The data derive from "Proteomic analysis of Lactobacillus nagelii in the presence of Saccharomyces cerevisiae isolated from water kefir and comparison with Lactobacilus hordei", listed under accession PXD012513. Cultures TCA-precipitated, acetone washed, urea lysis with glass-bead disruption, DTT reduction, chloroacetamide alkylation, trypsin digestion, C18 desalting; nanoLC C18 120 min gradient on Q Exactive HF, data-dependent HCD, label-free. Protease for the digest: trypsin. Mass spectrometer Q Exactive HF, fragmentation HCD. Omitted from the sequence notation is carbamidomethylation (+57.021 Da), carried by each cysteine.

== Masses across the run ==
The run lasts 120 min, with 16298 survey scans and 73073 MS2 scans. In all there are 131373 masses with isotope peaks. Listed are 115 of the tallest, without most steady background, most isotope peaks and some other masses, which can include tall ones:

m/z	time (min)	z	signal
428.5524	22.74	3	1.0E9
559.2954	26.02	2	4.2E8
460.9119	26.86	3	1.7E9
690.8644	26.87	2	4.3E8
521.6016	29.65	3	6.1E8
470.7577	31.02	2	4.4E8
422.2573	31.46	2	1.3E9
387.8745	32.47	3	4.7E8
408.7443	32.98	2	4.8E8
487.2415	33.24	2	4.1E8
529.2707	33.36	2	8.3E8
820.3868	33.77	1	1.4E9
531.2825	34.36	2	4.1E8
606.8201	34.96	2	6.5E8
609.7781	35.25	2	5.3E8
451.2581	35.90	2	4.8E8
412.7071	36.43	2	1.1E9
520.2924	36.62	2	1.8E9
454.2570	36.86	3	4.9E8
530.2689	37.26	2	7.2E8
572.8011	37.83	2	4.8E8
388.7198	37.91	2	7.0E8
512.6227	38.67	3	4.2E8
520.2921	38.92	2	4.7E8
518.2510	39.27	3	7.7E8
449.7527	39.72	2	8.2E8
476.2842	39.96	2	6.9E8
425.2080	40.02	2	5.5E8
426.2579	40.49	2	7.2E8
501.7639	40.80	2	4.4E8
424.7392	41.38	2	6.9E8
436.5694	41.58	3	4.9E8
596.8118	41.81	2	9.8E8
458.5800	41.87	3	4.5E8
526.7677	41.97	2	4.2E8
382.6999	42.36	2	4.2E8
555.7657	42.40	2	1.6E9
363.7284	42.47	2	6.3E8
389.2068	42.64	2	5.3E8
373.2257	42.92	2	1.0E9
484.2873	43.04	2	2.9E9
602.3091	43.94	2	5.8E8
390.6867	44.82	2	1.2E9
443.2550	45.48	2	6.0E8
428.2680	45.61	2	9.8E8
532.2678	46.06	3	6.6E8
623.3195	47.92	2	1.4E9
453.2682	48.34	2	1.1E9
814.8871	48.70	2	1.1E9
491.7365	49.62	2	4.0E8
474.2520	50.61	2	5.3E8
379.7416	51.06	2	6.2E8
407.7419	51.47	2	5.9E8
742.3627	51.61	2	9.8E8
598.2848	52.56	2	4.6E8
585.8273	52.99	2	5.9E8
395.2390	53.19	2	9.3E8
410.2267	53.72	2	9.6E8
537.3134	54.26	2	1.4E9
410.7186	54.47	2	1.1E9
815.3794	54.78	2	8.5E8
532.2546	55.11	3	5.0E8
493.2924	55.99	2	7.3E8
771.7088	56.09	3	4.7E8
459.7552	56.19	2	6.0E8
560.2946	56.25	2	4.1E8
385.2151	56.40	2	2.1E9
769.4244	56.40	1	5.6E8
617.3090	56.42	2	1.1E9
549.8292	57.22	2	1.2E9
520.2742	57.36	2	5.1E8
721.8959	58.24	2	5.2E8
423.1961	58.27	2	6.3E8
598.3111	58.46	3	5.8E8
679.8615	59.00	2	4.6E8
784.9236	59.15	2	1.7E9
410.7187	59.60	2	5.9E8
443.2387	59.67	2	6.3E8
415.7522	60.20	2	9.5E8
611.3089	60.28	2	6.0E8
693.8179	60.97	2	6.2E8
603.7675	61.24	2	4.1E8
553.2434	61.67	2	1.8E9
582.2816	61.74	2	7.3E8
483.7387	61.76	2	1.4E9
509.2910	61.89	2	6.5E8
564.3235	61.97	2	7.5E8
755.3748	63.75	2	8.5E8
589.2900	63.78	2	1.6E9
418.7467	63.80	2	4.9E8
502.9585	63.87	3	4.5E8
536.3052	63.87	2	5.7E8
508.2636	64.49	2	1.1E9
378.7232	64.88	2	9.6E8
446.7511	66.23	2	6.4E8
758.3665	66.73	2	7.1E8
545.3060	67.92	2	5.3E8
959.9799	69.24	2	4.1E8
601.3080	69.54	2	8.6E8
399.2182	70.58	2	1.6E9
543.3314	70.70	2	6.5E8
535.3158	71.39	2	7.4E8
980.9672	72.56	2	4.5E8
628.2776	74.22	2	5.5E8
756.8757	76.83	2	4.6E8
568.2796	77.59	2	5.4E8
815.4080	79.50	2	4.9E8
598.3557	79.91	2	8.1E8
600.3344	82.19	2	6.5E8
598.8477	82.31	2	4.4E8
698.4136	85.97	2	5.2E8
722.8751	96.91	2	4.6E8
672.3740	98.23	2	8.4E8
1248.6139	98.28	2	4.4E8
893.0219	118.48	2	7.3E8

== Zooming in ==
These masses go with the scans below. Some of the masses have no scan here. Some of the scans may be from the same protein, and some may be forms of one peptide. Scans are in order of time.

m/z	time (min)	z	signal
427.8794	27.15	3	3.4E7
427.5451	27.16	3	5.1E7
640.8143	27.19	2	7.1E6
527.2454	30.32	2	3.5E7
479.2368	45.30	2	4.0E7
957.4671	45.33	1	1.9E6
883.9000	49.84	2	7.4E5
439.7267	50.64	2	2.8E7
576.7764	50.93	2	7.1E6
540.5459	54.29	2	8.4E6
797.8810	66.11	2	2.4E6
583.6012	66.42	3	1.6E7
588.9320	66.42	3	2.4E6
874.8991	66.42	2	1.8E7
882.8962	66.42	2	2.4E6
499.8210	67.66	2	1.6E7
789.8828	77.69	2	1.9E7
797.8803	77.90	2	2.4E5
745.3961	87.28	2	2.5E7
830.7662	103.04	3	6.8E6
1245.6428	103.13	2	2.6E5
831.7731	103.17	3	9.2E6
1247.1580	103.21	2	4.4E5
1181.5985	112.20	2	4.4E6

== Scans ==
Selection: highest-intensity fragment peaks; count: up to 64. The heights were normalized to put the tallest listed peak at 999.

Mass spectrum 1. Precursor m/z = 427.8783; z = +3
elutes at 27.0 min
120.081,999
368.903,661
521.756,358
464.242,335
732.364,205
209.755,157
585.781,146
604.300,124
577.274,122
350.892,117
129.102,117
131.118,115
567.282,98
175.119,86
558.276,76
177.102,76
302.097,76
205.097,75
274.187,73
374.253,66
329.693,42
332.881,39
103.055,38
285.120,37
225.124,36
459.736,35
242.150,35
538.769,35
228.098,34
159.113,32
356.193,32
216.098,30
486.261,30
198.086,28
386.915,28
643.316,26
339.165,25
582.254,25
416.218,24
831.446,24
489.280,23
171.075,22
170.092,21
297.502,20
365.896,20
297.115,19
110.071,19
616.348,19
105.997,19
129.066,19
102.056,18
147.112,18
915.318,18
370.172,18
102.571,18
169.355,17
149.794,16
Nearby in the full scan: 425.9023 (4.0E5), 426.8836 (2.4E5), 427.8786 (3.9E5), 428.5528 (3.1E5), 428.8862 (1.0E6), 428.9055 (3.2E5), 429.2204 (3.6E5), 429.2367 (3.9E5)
Rank 1: FGGTSVQDDKAR with an M+1 precursor (0.99)
From: Aspartokinase (BSQ49_07525, A0A3S6QPS7, Liquorilactobacillus hordei)
Assigned peaks:
- 175.119: y1
- 374.253: y3
- 489.280: y4
- 604.300: y5
- 732.364: y6
- 831.446: y7
- 416.218: y7 2+
- 459.736: y8 2+
- 538.769: y10 2+
- 567.282: y11 2+
- 205.097: b2
- 558.276: y11-H2O 2+
- 177.102: a2
- 198.086: GGT-H2O internal
- 216.098: GGT internal
- 120.081: imm. F

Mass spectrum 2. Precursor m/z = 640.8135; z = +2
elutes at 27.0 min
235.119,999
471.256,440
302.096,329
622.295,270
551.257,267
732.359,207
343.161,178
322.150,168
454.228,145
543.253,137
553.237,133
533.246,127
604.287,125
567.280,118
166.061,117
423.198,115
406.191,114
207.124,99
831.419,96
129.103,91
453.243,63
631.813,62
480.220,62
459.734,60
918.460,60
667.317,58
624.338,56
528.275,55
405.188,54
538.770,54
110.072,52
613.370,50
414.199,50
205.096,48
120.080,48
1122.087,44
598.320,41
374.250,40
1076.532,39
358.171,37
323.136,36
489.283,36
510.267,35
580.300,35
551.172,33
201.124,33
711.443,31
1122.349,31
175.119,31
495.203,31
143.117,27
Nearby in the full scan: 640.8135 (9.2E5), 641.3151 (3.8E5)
Rank 1: FGGTSVQDDKAR (0.99)
From: Aspartokinase (BSQ49_07525, A0A3S6QPS7, Liquorilactobacillus hordei)
Assigned peaks:
- 175.119: y1
- 374.250: y3
- 489.283: y4
- 732.359: y6
- 831.419: y7
- 918.460: y8
- 459.734: y8 2+
- 510.267: y9 2+
- 1076.532: y10
- 538.770: y10 2+
- 567.280: y11 2+
- 205.096: b2
- 358.171: y6-NH3 2+
- 631.813: p-H2O 2+
- 120.080: imm. F

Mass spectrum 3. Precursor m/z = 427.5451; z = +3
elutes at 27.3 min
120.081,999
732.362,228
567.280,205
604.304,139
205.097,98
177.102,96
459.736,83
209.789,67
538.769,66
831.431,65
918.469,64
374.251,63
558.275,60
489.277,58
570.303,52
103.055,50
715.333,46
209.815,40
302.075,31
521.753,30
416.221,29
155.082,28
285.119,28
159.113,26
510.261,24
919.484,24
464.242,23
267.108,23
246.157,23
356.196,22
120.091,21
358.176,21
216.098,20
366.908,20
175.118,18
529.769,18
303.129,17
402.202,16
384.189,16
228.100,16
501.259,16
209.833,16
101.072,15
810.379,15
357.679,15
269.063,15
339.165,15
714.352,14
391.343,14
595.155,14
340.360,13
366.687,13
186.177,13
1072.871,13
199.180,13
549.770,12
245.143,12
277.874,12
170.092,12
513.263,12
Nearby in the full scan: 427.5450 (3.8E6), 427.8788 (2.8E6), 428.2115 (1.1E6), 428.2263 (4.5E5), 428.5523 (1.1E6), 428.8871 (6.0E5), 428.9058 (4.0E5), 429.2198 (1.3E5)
Same neutral mass as scan 2, at another charge and at about the same time. Shared peaks include that scan's y4, y6, y7, y8, y8 2+, y9 2+, y10 2+ and y11 2+.
Rank 1: FGGTSVQDDKAR (0.99)
From: Aspartokinase (BSQ49_07525, A0A3S6QPS7, Liquorilactobacillus hordei)
Assigned peaks:
- 175.118: y1
- 246.157: y2
- 374.251: y3
- 489.277: y4
- 245.143: y4 2+
- 604.304: y5
- 732.362: y6
- 366.687: y6 2+
- 831.431: y7
- 416.221: y7 2+
- 918.469: y8
- 459.736: y8 2+
- 510.261: y9 2+
- 538.769: y10 2+
- 567.280: y11 2+
- 205.097: b2
- 714.352: y6-H2O
- 715.333: y6-NH3
- 357.679: y6-H2O 2+
- 358.176: y6-NH3 2+
- 501.259: y9-H2O 2+
- 529.769: y10-H2O 2+
- 558.275: y11-H2O 2+
- 177.102: a2
- 216.098: GGT internal
- 303.129: GGTS internal
- 101.072: imm. Q
- 120.081: imm. F

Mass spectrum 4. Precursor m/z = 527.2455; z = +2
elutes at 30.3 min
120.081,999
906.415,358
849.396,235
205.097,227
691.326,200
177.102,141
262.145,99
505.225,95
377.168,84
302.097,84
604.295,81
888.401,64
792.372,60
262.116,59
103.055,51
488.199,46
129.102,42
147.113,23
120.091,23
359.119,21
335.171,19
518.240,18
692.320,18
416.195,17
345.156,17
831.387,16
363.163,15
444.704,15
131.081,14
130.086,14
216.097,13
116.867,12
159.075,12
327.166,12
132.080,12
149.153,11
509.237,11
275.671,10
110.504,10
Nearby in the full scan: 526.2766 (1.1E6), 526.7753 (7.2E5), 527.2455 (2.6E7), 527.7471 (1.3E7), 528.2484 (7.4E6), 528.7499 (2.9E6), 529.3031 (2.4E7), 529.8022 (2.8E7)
Relative to scan 2, this peptide measures about 227.14 Da lighter. Shared peaks include that scan's b2. Moved by the same mass: that scan's y3 to 147.113 (y1 here), y4 to 262.145 (y2 here), y6 to 505.225 (y4 here), y7 to 604.295 (y5 here), y8 to 691.326 (y6 here).
Rank 1: FGGTSVQDDK (0.99)
From: Aspartokinase (BSQ49_07525, A0A3S6QPS7, Liquorilactobacillus hordei)
Assigned peaks:
- 147.113: y1
- 262.145: y2
- 377.168: y3
- 505.225: y4
- 604.295: y5
- 691.326: y6
- 792.372: y7
- 849.396: y8
- 906.415: y9
- 205.097: b2
- 262.116: b3
- 363.163: b4
- 129.102: y1-H2O
- 130.086: y1-NH3
- 488.199: y4-NH3
- 831.387: y8-H2O
- 416.195: y8-H2O 2+
- 888.401: y9-H2O
- 444.704: y9-H2O 2+
- 345.156: b4-H2O
- 177.102: a2
- 335.171: a4
- 518.240: p-H2O 2+
- 131.081: GT-CO internal
- 159.075: GT internal
- 216.097: GGT internal
- 359.119: QDD internal
- 120.081: imm. F

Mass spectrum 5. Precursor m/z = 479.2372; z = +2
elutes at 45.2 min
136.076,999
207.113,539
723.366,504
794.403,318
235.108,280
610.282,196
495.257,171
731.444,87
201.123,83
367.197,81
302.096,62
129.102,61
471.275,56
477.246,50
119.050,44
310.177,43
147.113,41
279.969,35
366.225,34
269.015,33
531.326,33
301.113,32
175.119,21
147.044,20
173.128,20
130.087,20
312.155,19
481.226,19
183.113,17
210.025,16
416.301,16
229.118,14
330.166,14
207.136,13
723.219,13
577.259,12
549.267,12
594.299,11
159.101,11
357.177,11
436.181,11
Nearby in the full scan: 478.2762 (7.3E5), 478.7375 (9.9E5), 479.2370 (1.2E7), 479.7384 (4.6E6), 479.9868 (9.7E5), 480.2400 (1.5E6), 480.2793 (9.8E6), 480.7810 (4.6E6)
Rank 1: YALDQGYK (0.99)
From: Aspartokinase (BSQ49_07525, A0A3S6QPS7, Liquorilactobacillus hordei)
Assigned peaks:
- 147.113: y1
- 310.177: y2
- 367.197: y3
- 495.257: y4
- 610.282: y5
- 723.366: y6
- 794.403: y7
- 235.108: b2
- 129.102: y1-H2O
- 130.087: y1-NH3
- 477.246: y4-H2O
- 207.113: a2
- 201.123: LD-CO internal
- 229.118: LD internal
- 301.113: DQG internal
- 357.177: LDQ internal
- 136.076: imm. Y

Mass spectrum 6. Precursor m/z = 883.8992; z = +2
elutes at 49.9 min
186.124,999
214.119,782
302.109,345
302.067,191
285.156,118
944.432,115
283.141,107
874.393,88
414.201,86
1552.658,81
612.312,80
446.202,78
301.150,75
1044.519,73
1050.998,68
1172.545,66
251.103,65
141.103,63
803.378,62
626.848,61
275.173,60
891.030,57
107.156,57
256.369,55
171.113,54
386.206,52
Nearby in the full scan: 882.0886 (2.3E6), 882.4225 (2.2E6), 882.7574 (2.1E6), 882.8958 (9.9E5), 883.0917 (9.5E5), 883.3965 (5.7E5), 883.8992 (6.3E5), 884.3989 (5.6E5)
Rank 1: NVSYEEVANM(ox)AHEGAK with an M+2 precursor (0.90)
From: Aspartokinase (BSQ49_07525, A0A3S6QPS7, Liquorilactobacillus hordei)
Assigned peaks:
- 275.173: y3
- 612.312: y6
- 944.432: y9
- 1172.545: y11
- 214.119: b2
- 301.150: b3
- 386.206: y4-H2O
- 283.141: b3-H2O
- 446.202: b4-H2O
- 186.124: a2
- 874.393: p-NH3 2+
- 171.113: VA internal
- 251.103: SY internal
- 285.156: VAN internal
- 414.201: EVAN internal

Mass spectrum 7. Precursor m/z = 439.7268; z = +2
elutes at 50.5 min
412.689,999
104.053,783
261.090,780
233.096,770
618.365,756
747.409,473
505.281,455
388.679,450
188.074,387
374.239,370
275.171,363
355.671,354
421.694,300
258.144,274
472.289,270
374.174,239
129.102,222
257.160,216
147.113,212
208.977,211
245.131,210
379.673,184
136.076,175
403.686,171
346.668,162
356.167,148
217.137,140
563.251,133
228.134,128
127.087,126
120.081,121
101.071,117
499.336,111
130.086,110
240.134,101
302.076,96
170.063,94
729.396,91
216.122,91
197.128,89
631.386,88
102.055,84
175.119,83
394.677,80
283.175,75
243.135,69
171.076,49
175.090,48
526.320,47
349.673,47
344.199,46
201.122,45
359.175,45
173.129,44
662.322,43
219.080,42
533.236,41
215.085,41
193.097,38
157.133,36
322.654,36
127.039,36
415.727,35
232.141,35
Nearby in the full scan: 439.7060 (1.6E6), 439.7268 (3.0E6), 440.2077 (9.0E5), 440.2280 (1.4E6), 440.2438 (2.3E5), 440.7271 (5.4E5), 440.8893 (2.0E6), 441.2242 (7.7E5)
Rank 1: MEIMVQK (0.99)
From: Aspartokinase (BSQ49_07525, A0A3S6QPS7, Liquorilactobacillus hordei)
Assigned peaks:
- 147.113: y1
- 275.171: y2
- 374.239: y3
- 505.281: y4
- 618.365: y5
- 747.409: y6
- 261.090: b2
- 374.174: b3
- 129.102: y1-H2O
- 130.086: y1-NH3
- 257.160: y2-H2O
- 258.144: y2-NH3
- 729.396: y6-H2O
- 356.167: b3-H2O
- 233.096: a2
- 217.137: IM-CO internal
- 228.134: VQ internal
- 243.135: EI internal
- 245.131: IM internal
- 344.199: IMV internal
- 359.175: MVQ internal
- 101.071: imm. Q
- 102.055: imm. E
- 104.053: imm. M

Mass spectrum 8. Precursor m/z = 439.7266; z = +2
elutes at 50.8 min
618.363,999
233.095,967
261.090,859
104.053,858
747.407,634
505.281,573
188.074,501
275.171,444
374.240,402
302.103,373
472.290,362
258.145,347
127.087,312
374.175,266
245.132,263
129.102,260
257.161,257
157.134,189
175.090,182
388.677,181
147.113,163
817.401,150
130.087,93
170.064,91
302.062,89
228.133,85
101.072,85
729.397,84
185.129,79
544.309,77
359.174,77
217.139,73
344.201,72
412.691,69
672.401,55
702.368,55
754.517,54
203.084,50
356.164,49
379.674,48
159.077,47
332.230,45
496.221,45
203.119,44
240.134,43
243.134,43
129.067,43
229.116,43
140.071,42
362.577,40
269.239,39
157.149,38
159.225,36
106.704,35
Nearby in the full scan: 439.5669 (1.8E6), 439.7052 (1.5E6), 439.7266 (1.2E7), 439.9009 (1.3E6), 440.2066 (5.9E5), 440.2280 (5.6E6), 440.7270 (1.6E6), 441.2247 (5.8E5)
The same precursor as scan 7 and at about the same time. Shared peaks include that scan's b2, b3, y1, y2, y3, y4, y5 and y6.
Rank 1: MEIMVQK (0.99)
From: Aspartokinase (BSQ49_07525, A0A3S6QPS7, Liquorilactobacillus hordei)
Assigned peaks:
- 147.113: y1
- 275.171: y2
- 374.240: y3
- 505.281: y4
- 618.363: y5
- 747.407: y6
- 261.090: b2
- 374.175: b3
- 129.102: y1-H2O
- 130.087: y1-NH3
- 257.161: y2-H2O
- 258.145: y2-NH3
- 729.397: y6-H2O
- 356.164: b3-H2O
- 233.095: a2
- 217.139: IM-CO internal
- 228.133: VQ internal
- 243.134: EI internal
- 245.132: IM internal
- 344.201: IMV internal
- 359.174: MVQ internal
- 101.072: imm. Q
- 104.053: imm. M

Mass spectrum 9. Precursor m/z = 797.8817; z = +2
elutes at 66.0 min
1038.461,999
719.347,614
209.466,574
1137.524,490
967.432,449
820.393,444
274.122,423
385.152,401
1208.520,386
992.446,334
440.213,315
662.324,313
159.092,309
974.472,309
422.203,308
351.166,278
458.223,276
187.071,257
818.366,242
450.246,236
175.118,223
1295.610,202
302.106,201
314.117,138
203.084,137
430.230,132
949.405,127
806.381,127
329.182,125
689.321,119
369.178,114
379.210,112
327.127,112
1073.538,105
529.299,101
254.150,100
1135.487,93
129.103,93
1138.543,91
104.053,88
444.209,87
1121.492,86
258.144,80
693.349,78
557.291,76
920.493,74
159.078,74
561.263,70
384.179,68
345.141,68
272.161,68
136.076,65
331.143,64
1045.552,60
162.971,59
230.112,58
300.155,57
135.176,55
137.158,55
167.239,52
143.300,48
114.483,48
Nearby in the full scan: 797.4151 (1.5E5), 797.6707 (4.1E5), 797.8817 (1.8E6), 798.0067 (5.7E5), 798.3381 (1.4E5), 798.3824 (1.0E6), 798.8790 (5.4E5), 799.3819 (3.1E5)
Rank 1: EGISAVAM(ox)TGPDAGFR (0.99)
From: Aspartokinase (BSQ49_07525, A0A3S6QPS7, Liquorilactobacillus hordei)
Assigned peaks:
- 175.118: y1
- 379.210: y3
- 450.246: y4
- 662.324: y6
- 719.347: y7
- 820.393: y8
- 967.432: y9
- 1038.461: y10
- 1137.524: y11
- 1295.610: y13
- 187.071: b2
- 300.155: b3
- 458.223: b5
- 557.291: b6
- 949.405: y9-H2O
- 974.472: y10-CH4SO
- 1073.538: y11-CH4SO
- 369.178: b4-H2O
- 440.213: b5-H2O
- 159.078: a2
- 272.161: a3
- 430.230: a5
- 529.299: a6
- 258.144: GIS internal
- 329.182: GISA internal
- 104.053: imm. M
Apparently also in the isolation window: MAALSEGEGCLSVDR (2+, m/z 797.86): b2 203.084, b3 274.122, y7 806.381, y9 992.446, y10 1121.492, y11 1208.520

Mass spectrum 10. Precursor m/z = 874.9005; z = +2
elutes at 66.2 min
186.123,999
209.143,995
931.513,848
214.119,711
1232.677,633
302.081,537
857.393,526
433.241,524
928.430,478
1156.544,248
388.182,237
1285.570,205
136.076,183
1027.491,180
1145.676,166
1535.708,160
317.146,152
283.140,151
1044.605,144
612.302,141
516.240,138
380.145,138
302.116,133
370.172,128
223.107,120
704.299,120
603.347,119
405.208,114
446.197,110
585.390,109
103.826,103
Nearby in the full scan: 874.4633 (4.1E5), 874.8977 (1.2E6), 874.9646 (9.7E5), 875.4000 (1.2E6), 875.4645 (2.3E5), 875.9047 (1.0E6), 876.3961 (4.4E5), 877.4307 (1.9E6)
Rank 1: NVSYEEVANMAHEGAK (0.90)
From: Aspartokinase (BSQ49_07525, A0A3S6QPS7, Liquorilactobacillus hordei)
Assigned peaks:
- 612.302: y6
- 857.393: y8
- 928.430: y9
- 1027.491: y10
- 1156.544: y11
- 1285.570: y12
- 1535.708: y14
- 214.119: b2
- 283.140: b3-H2O
- 446.197: b4-H2O
- 704.299: b6-H2O
- 186.123: a2
- 380.145: SYE internal
- 136.076: imm. Y
Apparently also in the isolation window: TSQAQSTIGTAVAVSQAK (2+, m/z 874.46): b3 317.146, b4 388.182, y4 433.241, b5 516.240, y6 603.347, y11 1044.605, y13 1232.677

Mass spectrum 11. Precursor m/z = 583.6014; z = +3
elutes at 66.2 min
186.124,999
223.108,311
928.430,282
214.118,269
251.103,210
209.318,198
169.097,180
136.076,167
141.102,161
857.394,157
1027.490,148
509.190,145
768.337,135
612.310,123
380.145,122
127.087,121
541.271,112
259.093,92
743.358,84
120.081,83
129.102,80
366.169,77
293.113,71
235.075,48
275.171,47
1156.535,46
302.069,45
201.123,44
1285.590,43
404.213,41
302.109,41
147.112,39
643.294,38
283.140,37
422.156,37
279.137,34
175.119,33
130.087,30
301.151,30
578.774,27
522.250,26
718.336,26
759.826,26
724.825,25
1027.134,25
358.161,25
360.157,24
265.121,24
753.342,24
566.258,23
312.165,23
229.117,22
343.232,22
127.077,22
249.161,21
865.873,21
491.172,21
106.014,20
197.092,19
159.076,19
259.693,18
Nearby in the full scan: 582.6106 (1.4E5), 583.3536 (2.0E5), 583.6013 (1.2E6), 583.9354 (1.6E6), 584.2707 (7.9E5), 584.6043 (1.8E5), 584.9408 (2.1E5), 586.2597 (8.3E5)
The same neutral mass as scan 10, at another charge and at about the same time. Recurring here: scan 10's b2, y6, y8, y9, y10, y11 and y12.
Rank 1: NVSYEEVANMAHEGAK (0.99)
From: Aspartokinase (BSQ49_07525, A0A3S6QPS7, Liquorilactobacillus hordei)
Assigned peaks:
- 147.112: y1
- 275.171: y3
- 404.213: y4
- 541.271: y5
- 612.310: y6
- 743.358: y7
- 857.394: y8
- 928.430: y9
- 1027.490: y10
- 1156.535: y11
- 578.774: y11 2+
- 1285.590: y12
- 643.294: y12 2+
- 724.825: y13 2+
- 768.337: y14 2+
- 214.118: b2
- 301.151: b3
- 129.102: y1-H2O
- 130.087: y1-NH3
- 201.123: y2-NH3
- 759.826: y14-NH3 2+
- 197.092: b2-NH3
- 283.140: b3-H2O
- 186.124: a2
- 223.108: SY-CO internal
- 229.117: EV internal
- 251.103: SY internal
- 259.093: EE internal
- 265.121: YE-CO internal
- 293.113: YE internal
- 358.161: EEV internal
- 380.145: SYE internal
- 422.156: YEE internal
- 509.190: SYEE internal
- 136.076: imm. Y

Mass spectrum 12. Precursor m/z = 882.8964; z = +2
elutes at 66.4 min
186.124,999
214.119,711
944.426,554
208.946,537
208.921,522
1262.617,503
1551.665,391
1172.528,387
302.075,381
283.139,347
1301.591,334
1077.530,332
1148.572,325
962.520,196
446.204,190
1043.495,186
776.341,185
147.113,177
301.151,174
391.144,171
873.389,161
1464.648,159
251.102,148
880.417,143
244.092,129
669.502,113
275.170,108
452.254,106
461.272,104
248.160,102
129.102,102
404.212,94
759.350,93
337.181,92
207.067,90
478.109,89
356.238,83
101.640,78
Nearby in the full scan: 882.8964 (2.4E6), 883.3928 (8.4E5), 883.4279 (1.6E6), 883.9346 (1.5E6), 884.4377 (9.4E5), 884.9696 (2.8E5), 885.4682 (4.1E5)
Compared with scan 10, the neutral mass is about 15.99 Da heavier. The peaks in common include scan 10's b2. Shifted by that mass: scan 10's y8 to 873.389, y9 to 944.426, y10 to 1043.495, y11 to 1172.528.
Rank 1: NVSYEEVANM(ox)AHEGAK (0.99)
From: Aspartokinase (BSQ49_07525, A0A3S6QPS7, Liquorilactobacillus hordei)
Assigned peaks:
- 147.113: y1
- 275.170: y3
- 404.212: y4
- 759.350: y7
- 873.389: y8
- 944.426: y9
- 1043.495: y10
- 1172.528: y11
- 1301.591: y12
- 1464.648: y13
- 1551.665: y14
- 776.341: y14 2+
- 214.119: b2
- 301.151: b3
- 129.102: y1-H2O
- 283.139: b3-H2O
- 446.204: b4-H2O
- 186.124: a2
- 251.102: SY internal

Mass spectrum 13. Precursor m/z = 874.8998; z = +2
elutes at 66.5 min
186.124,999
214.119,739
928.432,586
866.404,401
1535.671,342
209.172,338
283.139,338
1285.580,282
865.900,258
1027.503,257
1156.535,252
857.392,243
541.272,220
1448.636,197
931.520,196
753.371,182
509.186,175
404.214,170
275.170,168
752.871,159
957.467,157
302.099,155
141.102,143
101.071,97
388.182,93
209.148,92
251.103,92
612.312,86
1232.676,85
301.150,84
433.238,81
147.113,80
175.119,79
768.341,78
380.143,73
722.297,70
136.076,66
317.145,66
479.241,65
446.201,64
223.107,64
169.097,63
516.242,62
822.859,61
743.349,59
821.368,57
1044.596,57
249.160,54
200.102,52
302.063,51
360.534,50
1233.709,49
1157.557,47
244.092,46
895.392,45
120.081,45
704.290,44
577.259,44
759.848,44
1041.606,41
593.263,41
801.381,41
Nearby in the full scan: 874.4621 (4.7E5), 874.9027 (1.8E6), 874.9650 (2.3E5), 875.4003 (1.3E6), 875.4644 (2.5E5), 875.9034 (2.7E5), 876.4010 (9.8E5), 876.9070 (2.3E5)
Same precursor as scan 10 and at about the same time. The peaks in common include that scan's b2, y6, y8, y9, y10, y11 and y12.
Rank 1: NVSYEEVANMAHEGAK (0.99)
From: Aspartokinase (BSQ49_07525, A0A3S6QPS7, Liquorilactobacillus hordei)
Assigned peaks:
- 147.113: y1
- 275.170: y3
- 404.214: y4
- 541.272: y5
- 612.312: y6
- 743.349: y7
- 857.392: y8
- 928.432: y9
- 1027.503: y10
- 1156.535: y11
- 1285.580: y12
- 1448.636: y13
- 1535.671: y14
- 768.341: y14 2+
- 214.119: b2
- 301.150: b3
- 593.263: b5
- 722.297: b6
- 821.368: b7
- 283.139: b3-H2O
- 446.201: b4-H2O
- 704.290: b6-H2O
- 186.124: a2
- 865.900: p-H2O 2+
- 223.107: SY-CO internal
- 251.103: SY internal
- 380.143: SYE internal
- 509.186: SYEE internal
- 136.076: imm. Y
- 866.404: p-H2O 2+ iso1
Apparently also in the isolation window: TSQAQSTIGTAVAVSQAK (2+, m/z 874.46): b3 317.145, b4 388.182, y4 433.238, b5 516.242, y10 931.520, y13 1232.676

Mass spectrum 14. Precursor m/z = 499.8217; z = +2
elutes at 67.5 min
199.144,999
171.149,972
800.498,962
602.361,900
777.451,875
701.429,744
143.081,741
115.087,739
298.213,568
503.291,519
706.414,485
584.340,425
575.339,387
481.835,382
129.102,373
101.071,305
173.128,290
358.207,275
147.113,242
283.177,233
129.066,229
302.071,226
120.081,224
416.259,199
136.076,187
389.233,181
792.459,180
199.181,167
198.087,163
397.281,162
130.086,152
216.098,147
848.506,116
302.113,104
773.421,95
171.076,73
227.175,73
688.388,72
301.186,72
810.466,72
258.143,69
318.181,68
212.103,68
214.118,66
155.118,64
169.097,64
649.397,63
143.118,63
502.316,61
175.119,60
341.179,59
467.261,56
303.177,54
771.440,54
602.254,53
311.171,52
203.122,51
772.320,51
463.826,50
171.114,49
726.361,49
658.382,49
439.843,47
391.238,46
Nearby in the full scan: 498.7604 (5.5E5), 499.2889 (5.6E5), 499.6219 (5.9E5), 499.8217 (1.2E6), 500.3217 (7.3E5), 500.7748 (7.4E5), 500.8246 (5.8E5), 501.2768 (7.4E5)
Rank 1: VVVVVSAIGR (0.99)
From: Aspartokinase (BSQ49_07525, A0A3S6QPS7, Liquorilactobacillus hordei)
Assigned peaks:
- 175.119: y1
- 416.259: y4
- 503.291: y5
- 602.361: y6
- 701.429: y7
- 800.498: y8
- 199.144: b2
- 298.213: b3
- 397.281: b4
- 171.149: a2
- 143.118: IG-CO internal
- 171.114: IG internal
- 258.143: VSA internal

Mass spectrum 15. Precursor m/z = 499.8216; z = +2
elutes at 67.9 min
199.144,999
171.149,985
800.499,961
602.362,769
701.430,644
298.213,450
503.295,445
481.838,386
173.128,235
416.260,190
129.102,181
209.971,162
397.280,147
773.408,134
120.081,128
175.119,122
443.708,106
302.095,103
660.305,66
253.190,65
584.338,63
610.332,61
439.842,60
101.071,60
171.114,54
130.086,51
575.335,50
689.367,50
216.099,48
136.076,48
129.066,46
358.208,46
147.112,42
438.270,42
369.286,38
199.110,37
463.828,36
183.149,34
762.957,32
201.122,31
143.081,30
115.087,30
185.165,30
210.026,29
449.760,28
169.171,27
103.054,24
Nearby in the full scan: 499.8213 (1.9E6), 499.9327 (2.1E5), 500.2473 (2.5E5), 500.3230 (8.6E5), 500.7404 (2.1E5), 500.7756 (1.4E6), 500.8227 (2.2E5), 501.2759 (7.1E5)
Same precursor as scan 14 and at about the same time. The peaks in common include scan 14's b3, b4, y1, y4, y5, y6, y7 and y8.
Rank 1: VVVVVSAIGR (0.99)
From: Aspartokinase (BSQ49_07525, A0A3S6QPS7, Liquorilactobacillus hordei)
Assigned peaks:
- 175.119: y1
- 416.260: y4
- 503.295: y5
- 602.362: y6
- 701.430: y7
- 800.499: y8
- 199.144: b2
- 298.213: b3
- 397.280: b4
- 171.149: a2
- 369.286: a4
- 171.114: IG internal

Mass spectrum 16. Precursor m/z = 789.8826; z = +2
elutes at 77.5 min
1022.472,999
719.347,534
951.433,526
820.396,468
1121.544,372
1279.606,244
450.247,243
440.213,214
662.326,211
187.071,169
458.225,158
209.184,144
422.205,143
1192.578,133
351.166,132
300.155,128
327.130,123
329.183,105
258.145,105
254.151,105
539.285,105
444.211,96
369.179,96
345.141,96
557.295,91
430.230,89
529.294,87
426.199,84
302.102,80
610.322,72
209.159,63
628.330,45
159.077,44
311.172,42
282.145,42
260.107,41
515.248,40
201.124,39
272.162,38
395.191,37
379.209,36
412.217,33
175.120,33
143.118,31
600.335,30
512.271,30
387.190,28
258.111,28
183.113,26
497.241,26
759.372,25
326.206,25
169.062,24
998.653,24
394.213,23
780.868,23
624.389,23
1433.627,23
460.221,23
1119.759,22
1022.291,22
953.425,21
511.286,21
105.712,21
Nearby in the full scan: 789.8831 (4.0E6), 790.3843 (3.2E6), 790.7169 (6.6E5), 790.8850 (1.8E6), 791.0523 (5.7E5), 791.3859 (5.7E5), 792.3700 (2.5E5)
Compared with scan 9, the neutral mass is about 16.00 Da lighter. The peaks in common include scan 9's b5, b6, y1, y3, y4, y6, y7 and y8. Shifted by that mass: that scan's y9 to 951.433, y10 to 1022.472, y11 to 1121.544, y13 to 1279.606.
Rank 1: EGISAVAMTGPDAGFR (0.99)
From: Aspartokinase (BSQ49_07525, A0A3S6QPS7, Liquorilactobacillus hordei)
Assigned peaks:
- 175.120: y1
- 379.209: y3
- 450.247: y4
- 662.326: y6
- 719.347: y7
- 820.396: y8
- 951.433: y9
- 1022.472: y10
- 1121.544: y11
- 1192.578: y12
- 1279.606: y13
- 187.071: b2
- 300.155: b3
- 387.190: b4
- 458.225: b5
- 557.295: b6
- 628.330: b7
- 759.372: b8
- 169.062: b2-H2O
- 282.145: b3-H2O
- 369.179: b4-H2O
- 440.213: b5-H2O
- 539.285: b6-H2O
- 610.322: b7-H2O
- 159.077: a2
- 272.162: a3
- 430.230: a5
- 529.294: a6
- 600.335: a7
- 183.113: IS-H2O internal
- 201.124: IS internal
- 258.145: GIS internal
- 329.183: GISA internal

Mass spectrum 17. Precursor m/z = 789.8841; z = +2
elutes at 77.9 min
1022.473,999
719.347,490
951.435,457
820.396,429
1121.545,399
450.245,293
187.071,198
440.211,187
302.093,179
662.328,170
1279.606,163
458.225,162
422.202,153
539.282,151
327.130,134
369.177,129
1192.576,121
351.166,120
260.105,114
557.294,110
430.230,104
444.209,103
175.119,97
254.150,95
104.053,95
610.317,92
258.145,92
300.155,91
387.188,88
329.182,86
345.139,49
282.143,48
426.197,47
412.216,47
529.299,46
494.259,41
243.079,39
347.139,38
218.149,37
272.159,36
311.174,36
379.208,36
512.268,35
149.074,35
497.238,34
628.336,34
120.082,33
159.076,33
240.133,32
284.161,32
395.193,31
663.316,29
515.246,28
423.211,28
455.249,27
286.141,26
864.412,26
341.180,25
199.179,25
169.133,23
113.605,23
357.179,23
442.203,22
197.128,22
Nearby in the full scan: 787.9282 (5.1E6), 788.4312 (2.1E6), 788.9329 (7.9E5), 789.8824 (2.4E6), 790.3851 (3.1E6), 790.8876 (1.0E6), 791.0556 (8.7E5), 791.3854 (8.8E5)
Same precursor as scan 16 and at about the same time. The peaks in common include that scan's y6, y7, y8, y9, y10, y11, y12 and y13.
Rank 1: EGISAVAMTGPDAGFR (0.99)
From: Aspartokinase (BSQ49_07525, A0A3S6QPS7, Liquorilactobacillus hordei)
Assigned peaks:
- 175.119: y1
- 379.208: y3
- 450.245: y4
- 662.328: y6
- 719.347: y7
- 820.396: y8
- 951.435: y9
- 1022.473: y10
- 1121.545: y11
- 1192.576: y12
- 1279.606: y13
- 187.071: b2
- 300.155: b3
- 387.188: b4
- 458.225: b5
- 557.294: b6
- 628.336: b7
- 282.143: b3-H2O
- 369.177: b4-H2O
- 440.211: b5-H2O
- 539.282: b6-H2O
- 610.317: b7-H2O
- 159.076: a2
- 272.159: a3
- 430.230: a5
- 529.299: a6
- 240.133: GIS-H2O internal
- 258.145: GIS internal
- 329.182: GISA internal
- 104.053: imm. M
- 120.082: imm. F

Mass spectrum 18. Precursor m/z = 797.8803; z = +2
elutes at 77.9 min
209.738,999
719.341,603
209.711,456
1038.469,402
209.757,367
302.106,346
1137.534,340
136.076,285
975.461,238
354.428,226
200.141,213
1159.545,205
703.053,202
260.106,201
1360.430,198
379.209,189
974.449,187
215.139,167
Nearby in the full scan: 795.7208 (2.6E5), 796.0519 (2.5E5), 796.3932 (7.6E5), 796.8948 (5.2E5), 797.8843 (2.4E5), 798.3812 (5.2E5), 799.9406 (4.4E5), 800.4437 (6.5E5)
The same precursor as scan 9, but 12 min later. The peaks in common include that scan's y3, y7, y10 and y11.
Rank 1: EGISAVAM(ox)TGPDAGFR (0.90)
From: Aspartokinase (BSQ49_07525, A0A3S6QPS7, Liquorilactobacillus hordei)
Assigned peaks:
- 379.209: y3
- 719.341: y7
- 1038.469: y10
- 1137.534: y11

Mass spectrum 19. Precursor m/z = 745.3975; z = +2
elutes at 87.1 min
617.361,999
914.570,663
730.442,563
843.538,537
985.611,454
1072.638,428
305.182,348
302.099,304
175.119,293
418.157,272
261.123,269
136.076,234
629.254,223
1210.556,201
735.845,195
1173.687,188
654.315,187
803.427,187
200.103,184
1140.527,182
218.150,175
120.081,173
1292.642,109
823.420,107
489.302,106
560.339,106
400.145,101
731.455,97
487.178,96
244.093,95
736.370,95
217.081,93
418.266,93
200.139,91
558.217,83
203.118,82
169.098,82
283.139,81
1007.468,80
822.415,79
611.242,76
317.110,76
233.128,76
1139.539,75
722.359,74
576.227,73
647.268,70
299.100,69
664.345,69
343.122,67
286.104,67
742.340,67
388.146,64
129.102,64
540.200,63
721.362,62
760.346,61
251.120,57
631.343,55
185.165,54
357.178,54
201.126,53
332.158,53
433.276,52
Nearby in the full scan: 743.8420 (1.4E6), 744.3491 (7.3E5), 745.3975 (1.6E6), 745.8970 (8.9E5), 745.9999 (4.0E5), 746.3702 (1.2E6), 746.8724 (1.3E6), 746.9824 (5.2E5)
Rank 1: GGSDTSAALLGAALSAK (0.99)
From: Aspartokinase (BSQ49_07525, A0A3S6QPS7, Liquorilactobacillus hordei)
Assigned peaks:
- 218.150: y2
- 305.182: y3
- 418.266: y4
- 489.302: y5
- 560.339: y6
- 617.361: y7
- 730.442: y8
- 843.538: y9
- 914.570: y10
- 985.611: y11
- 1072.638: y12
- 1173.687: y13
- 317.110: b4
- 418.157: b5
- 576.227: b7
- 647.268: b8
- 760.346: b9
- 129.102: y1-H2O
- 200.139: y2-H2O
- 201.126: y2-NH3
- 299.100: b4-H2O
- 400.145: b5-H2O
- 487.178: b6-H2O
- 558.217: b7-H2O
- 629.254: b8-H2O
- 742.340: b9-H2O
- 200.103: GAA internal
- 217.081: DT internal

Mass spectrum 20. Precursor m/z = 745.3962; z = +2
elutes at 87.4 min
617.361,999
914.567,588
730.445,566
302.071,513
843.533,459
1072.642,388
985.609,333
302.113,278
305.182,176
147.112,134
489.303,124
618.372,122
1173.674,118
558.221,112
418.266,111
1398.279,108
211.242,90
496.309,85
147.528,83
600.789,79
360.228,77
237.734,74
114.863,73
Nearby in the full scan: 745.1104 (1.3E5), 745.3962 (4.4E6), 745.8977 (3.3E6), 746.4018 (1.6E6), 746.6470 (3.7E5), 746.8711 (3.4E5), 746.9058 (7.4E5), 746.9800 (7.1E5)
Same precursor as scan 19 and at about the same time. Shared peaks include scan 19's y5, y7, y8, y9, y10, y11, y12 and y13.
Rank 1: GGSDTSAALLGAALSAK (0.99)
From: Aspartokinase (BSQ49_07525, A0A3S6QPS7, Liquorilactobacillus hordei)
Assigned peaks:
- 147.112: y1
- 305.182: y3
- 418.266: y4
- 489.303: y5
- 617.361: y7
- 730.445: y8
- 843.533: y9
- 914.567: y10
- 985.609: y11
- 1072.642: y12
- 1173.674: y13

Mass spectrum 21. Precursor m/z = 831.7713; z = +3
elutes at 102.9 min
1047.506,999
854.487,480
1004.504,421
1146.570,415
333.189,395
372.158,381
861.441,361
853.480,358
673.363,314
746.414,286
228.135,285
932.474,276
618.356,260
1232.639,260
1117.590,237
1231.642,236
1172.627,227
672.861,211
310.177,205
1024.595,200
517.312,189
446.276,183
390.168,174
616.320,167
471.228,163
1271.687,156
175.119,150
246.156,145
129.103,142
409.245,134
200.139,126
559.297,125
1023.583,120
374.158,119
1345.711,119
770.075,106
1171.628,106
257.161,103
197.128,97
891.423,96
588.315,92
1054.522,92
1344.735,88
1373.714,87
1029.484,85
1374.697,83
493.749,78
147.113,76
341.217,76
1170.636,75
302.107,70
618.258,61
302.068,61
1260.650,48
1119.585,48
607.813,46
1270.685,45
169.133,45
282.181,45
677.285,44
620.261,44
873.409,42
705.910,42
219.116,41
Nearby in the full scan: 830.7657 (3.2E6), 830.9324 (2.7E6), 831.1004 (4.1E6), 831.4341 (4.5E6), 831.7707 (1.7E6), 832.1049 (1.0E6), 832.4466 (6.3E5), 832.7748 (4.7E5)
Rank 1: KGAPYATDSLLNLVDADQTALSAR with an M+3 precursor (0.99)
From: Aspartokinase (BSQ49_07525, A0A3S6QPS7, Liquorilactobacillus hordei)
Assigned peaks:
- 175.119: y1
- 246.156: y2
- 333.189: y3
- 446.276: y4
- 517.312: y5
- 618.356: y6
- 746.414: y7
- 861.441: y8
- 932.474: y9
- 1047.506: y10
- 1146.570: y11
- 1373.714: y13
- 257.161: b3
- 588.315: b6
- 891.423: b9
- 1004.504: b10
- 1117.590: b11
- 559.297: b11 2+
- 1231.642: b12
- 616.320: b12 2+
- 672.861: b13 2+
- 1029.484: y10-H2O
- 873.409: b9-H2O
- 493.749: b10-H2O 2+
- 607.813: b12-NH3 2+
- 200.139: LN-CO internal
- 228.135: LN internal
- 341.217: LLN internal
- 673.363: b13 2+ iso1
- 1232.639: b12 iso1

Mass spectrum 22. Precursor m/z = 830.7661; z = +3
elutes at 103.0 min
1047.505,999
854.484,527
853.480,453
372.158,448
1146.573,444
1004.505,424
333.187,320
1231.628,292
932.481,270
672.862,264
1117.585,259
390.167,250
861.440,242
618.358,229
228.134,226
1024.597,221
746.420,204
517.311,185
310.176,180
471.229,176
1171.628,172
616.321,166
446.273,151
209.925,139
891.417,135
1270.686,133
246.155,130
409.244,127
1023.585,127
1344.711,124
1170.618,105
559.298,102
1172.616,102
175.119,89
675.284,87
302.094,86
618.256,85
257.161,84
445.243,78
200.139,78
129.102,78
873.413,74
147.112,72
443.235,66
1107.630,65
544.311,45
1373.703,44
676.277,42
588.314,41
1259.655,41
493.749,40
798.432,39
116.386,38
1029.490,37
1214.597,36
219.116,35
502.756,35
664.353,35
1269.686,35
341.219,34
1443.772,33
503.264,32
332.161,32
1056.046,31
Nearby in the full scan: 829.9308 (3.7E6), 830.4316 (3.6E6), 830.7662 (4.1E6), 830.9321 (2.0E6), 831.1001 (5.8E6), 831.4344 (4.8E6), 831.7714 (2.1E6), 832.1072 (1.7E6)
Rank 1: KGAPYATDSLLNLVDADQTALSAR (0.99)
From: Aspartokinase (BSQ49_07525, A0A3S6QPS7, Liquorilactobacillus hordei)
Assigned peaks:
- 175.119: y1
- 246.155: y2
- 333.187: y3
- 446.273: y4
- 517.311: y5
- 618.358: y6
- 746.420: y7
- 861.440: y8
- 932.481: y9
- 1047.505: y10
- 1146.573: y11
- 1259.655: y12
- 1373.703: y13
- 257.161: b3
- 588.314: b6
- 891.417: b9
- 1004.505: b10
- 502.756: b10 2+
- 1117.585: b11
- 559.298: b11 2+
- 1231.628: b12
- 616.321: b12 2+
- 1344.711: b13
- 672.862: b13 2+
- 1443.772: b14
- 1029.490: y10-H2O
- 873.413: b9-H2O
- 493.749: b10-H2O 2+
- 1214.597: b12-NH3
- 664.353: b13-NH3 2+
- 200.139: LN-CO internal
- 228.134: LN internal
- 332.161: APY internal
- 341.219: LLN internal
Apparently also in the isolation window: ELM(ox)VM(ox)GIPSFIVYK (2+, m/z 829.93): y1 147.112, y2 310.176, b3 390.167, y3 409.244, y7 853.480, y9 1023.585, y10 1170.618, y11 1269.686

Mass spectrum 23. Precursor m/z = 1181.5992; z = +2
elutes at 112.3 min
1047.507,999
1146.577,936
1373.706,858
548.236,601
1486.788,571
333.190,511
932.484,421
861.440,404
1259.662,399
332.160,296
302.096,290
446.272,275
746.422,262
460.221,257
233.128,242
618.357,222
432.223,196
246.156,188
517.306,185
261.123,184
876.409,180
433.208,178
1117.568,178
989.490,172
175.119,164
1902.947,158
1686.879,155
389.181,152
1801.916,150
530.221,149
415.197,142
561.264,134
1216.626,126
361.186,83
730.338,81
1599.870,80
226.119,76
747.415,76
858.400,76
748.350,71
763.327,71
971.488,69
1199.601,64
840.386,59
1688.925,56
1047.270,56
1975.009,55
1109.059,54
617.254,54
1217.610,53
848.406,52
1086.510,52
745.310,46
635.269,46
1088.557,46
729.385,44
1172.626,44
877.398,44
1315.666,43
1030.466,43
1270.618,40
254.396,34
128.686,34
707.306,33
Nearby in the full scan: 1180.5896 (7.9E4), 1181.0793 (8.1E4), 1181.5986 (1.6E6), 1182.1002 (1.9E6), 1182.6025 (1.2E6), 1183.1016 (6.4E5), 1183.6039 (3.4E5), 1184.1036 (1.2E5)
Against scan 22, the neutral mass is about 128.09 Da lighter. The peaks in common include scan 22's y6, y7, y8, y9, y10, y11, y12 and y13. Moved by the same mass: that scan's b6 to 460.221 (b5 here), b9 to 763.327 (b8 here), b10 to 876.409 (b9 here), b11 to 989.490 (b10 here), b13 to 1216.626 (b12 here).
Rank 1: GAPYATDSLLNLVDADQTALSAR (0.99)
From: Aspartokinase (BSQ49_07525, A0A3S6QPS7, Liquorilactobacillus hordei)
Assigned peaks:
- 175.119: y1
- 246.156: y2
- 333.190: y3
- 446.272: y4
- 517.306: y5
- 618.357: y6
- 746.422: y7
- 861.440: y8
- 932.484: y9
- 1047.507: y10
- 1146.577: y11
- 1259.662: y12
- 1373.706: y13
- 1486.788: y14
- 1599.870: y15
- 1686.879: y16
- 1801.916: y17
- 1902.947: y18
- 1117.568: y21 2+
- 226.119: b3
- 389.181: b4
- 460.221: b5
- 561.264: b6
- 763.327: b8
- 876.409: b9
- 989.490: b10
- 1216.626: b12
- 1315.666: b13
- 729.385: y7-NH3
- 1030.466: y10-NH3
- 1109.059: y21-NH3 2+
- 745.310: b8-H2O
- 858.400: b9-H2O
- 971.488: b10-H2O
- 1086.510: b11-NH3
- 1199.601: b12-NH3
- 361.186: a4
- 432.223: a5
- 233.128: PY-CO internal
- 261.123: PY internal
- 302.096: DAD internal
- 332.160: APY internal
- 433.208: PYAT internal
- 548.236: PYATD internal
- 635.269: PYATDS internal

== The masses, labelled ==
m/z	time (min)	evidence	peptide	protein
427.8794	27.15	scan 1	FGGTSVQDDKAR with an M+1 precursor	Aspartokinase (A0A3S6QPS7)
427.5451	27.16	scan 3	FGGTSVQDDKAR	Aspartokinase (A0A3S6QPS7)
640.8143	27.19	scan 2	FGGTSVQDDKAR	Aspartokinase (A0A3S6QPS7)
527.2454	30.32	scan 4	FGGTSVQDDK	Aspartokinase (A0A3S6QPS7)
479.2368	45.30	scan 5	YALDQGYK	Aspartokinase (A0A3S6QPS7)
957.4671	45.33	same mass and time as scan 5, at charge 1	YALDQGYK	Aspartokinase (A0A3S6QPS7)
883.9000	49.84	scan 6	NVSYEEVANM(ox)AHEGAK with an M+2 precursor	Aspartokinase (A0A3S6QPS7)
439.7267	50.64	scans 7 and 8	MEIMVQK	Aspartokinase (A0A3S6QPS7)
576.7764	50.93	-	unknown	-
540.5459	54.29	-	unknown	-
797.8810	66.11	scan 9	EGISAVAM(ox)TGPDAGFR	Aspartokinase (A0A3S6QPS7)
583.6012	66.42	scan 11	NVSYEEVANMAHEGAK	Aspartokinase (A0A3S6QPS7)
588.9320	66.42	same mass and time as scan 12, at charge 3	NVSYEEVANM(ox)AHEGAK	Aspartokinase (A0A3S6QPS7)
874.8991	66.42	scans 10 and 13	NVSYEEVANMAHEGAK	Aspartokinase (A0A3S6QPS7)
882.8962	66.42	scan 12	NVSYEEVANM(ox)AHEGAK	Aspartokinase (A0A3S6QPS7)
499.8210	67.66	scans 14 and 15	VVVVVSAIGR	Aspartokinase (A0A3S6QPS7)
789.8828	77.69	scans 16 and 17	EGISAVAMTGPDAGFR	Aspartokinase (A0A3S6QPS7)
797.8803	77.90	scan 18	EGISAVAM(ox)TGPDAGFR	Aspartokinase (A0A3S6QPS7)
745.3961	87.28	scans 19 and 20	GGSDTSAALLGAALSAK	Aspartokinase (A0A3S6QPS7)
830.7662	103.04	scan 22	KGAPYATDSLLNLVDADQTALSAR	Aspartokinase (A0A3S6QPS7)
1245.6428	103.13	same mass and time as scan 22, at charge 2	KGAPYATDSLLNLVDADQTALSAR	Aspartokinase (A0A3S6QPS7)
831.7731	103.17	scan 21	KGAPYATDSLLNLVDADQTALSAR with an M+3 precursor	Aspartokinase (A0A3S6QPS7)
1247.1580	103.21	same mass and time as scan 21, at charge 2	KGAPYATDSLLNLVDADQTALSAR with an M+3 precursor	Aspartokinase (A0A3S6QPS7)
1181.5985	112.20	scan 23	GAPYATDSLLNLVDADQTALSAR	Aspartokinase (A0A3S6QPS7)

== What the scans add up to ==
- Scans 1, 2, 3, 4, 5, 6, 7, 8, 9, 10, 11, 12, 13, 14, 15, 16, 17, 18, 19, 20, 21, 22 and 23: 10 peptides of Aspartokinase (BSQ49_07525, A0A3S6QPS7, Liquorilactobacillus hordei). These scans cover residues 1-19, 28-69, 93-108, 156-172 and 199-214 of its 399 residues.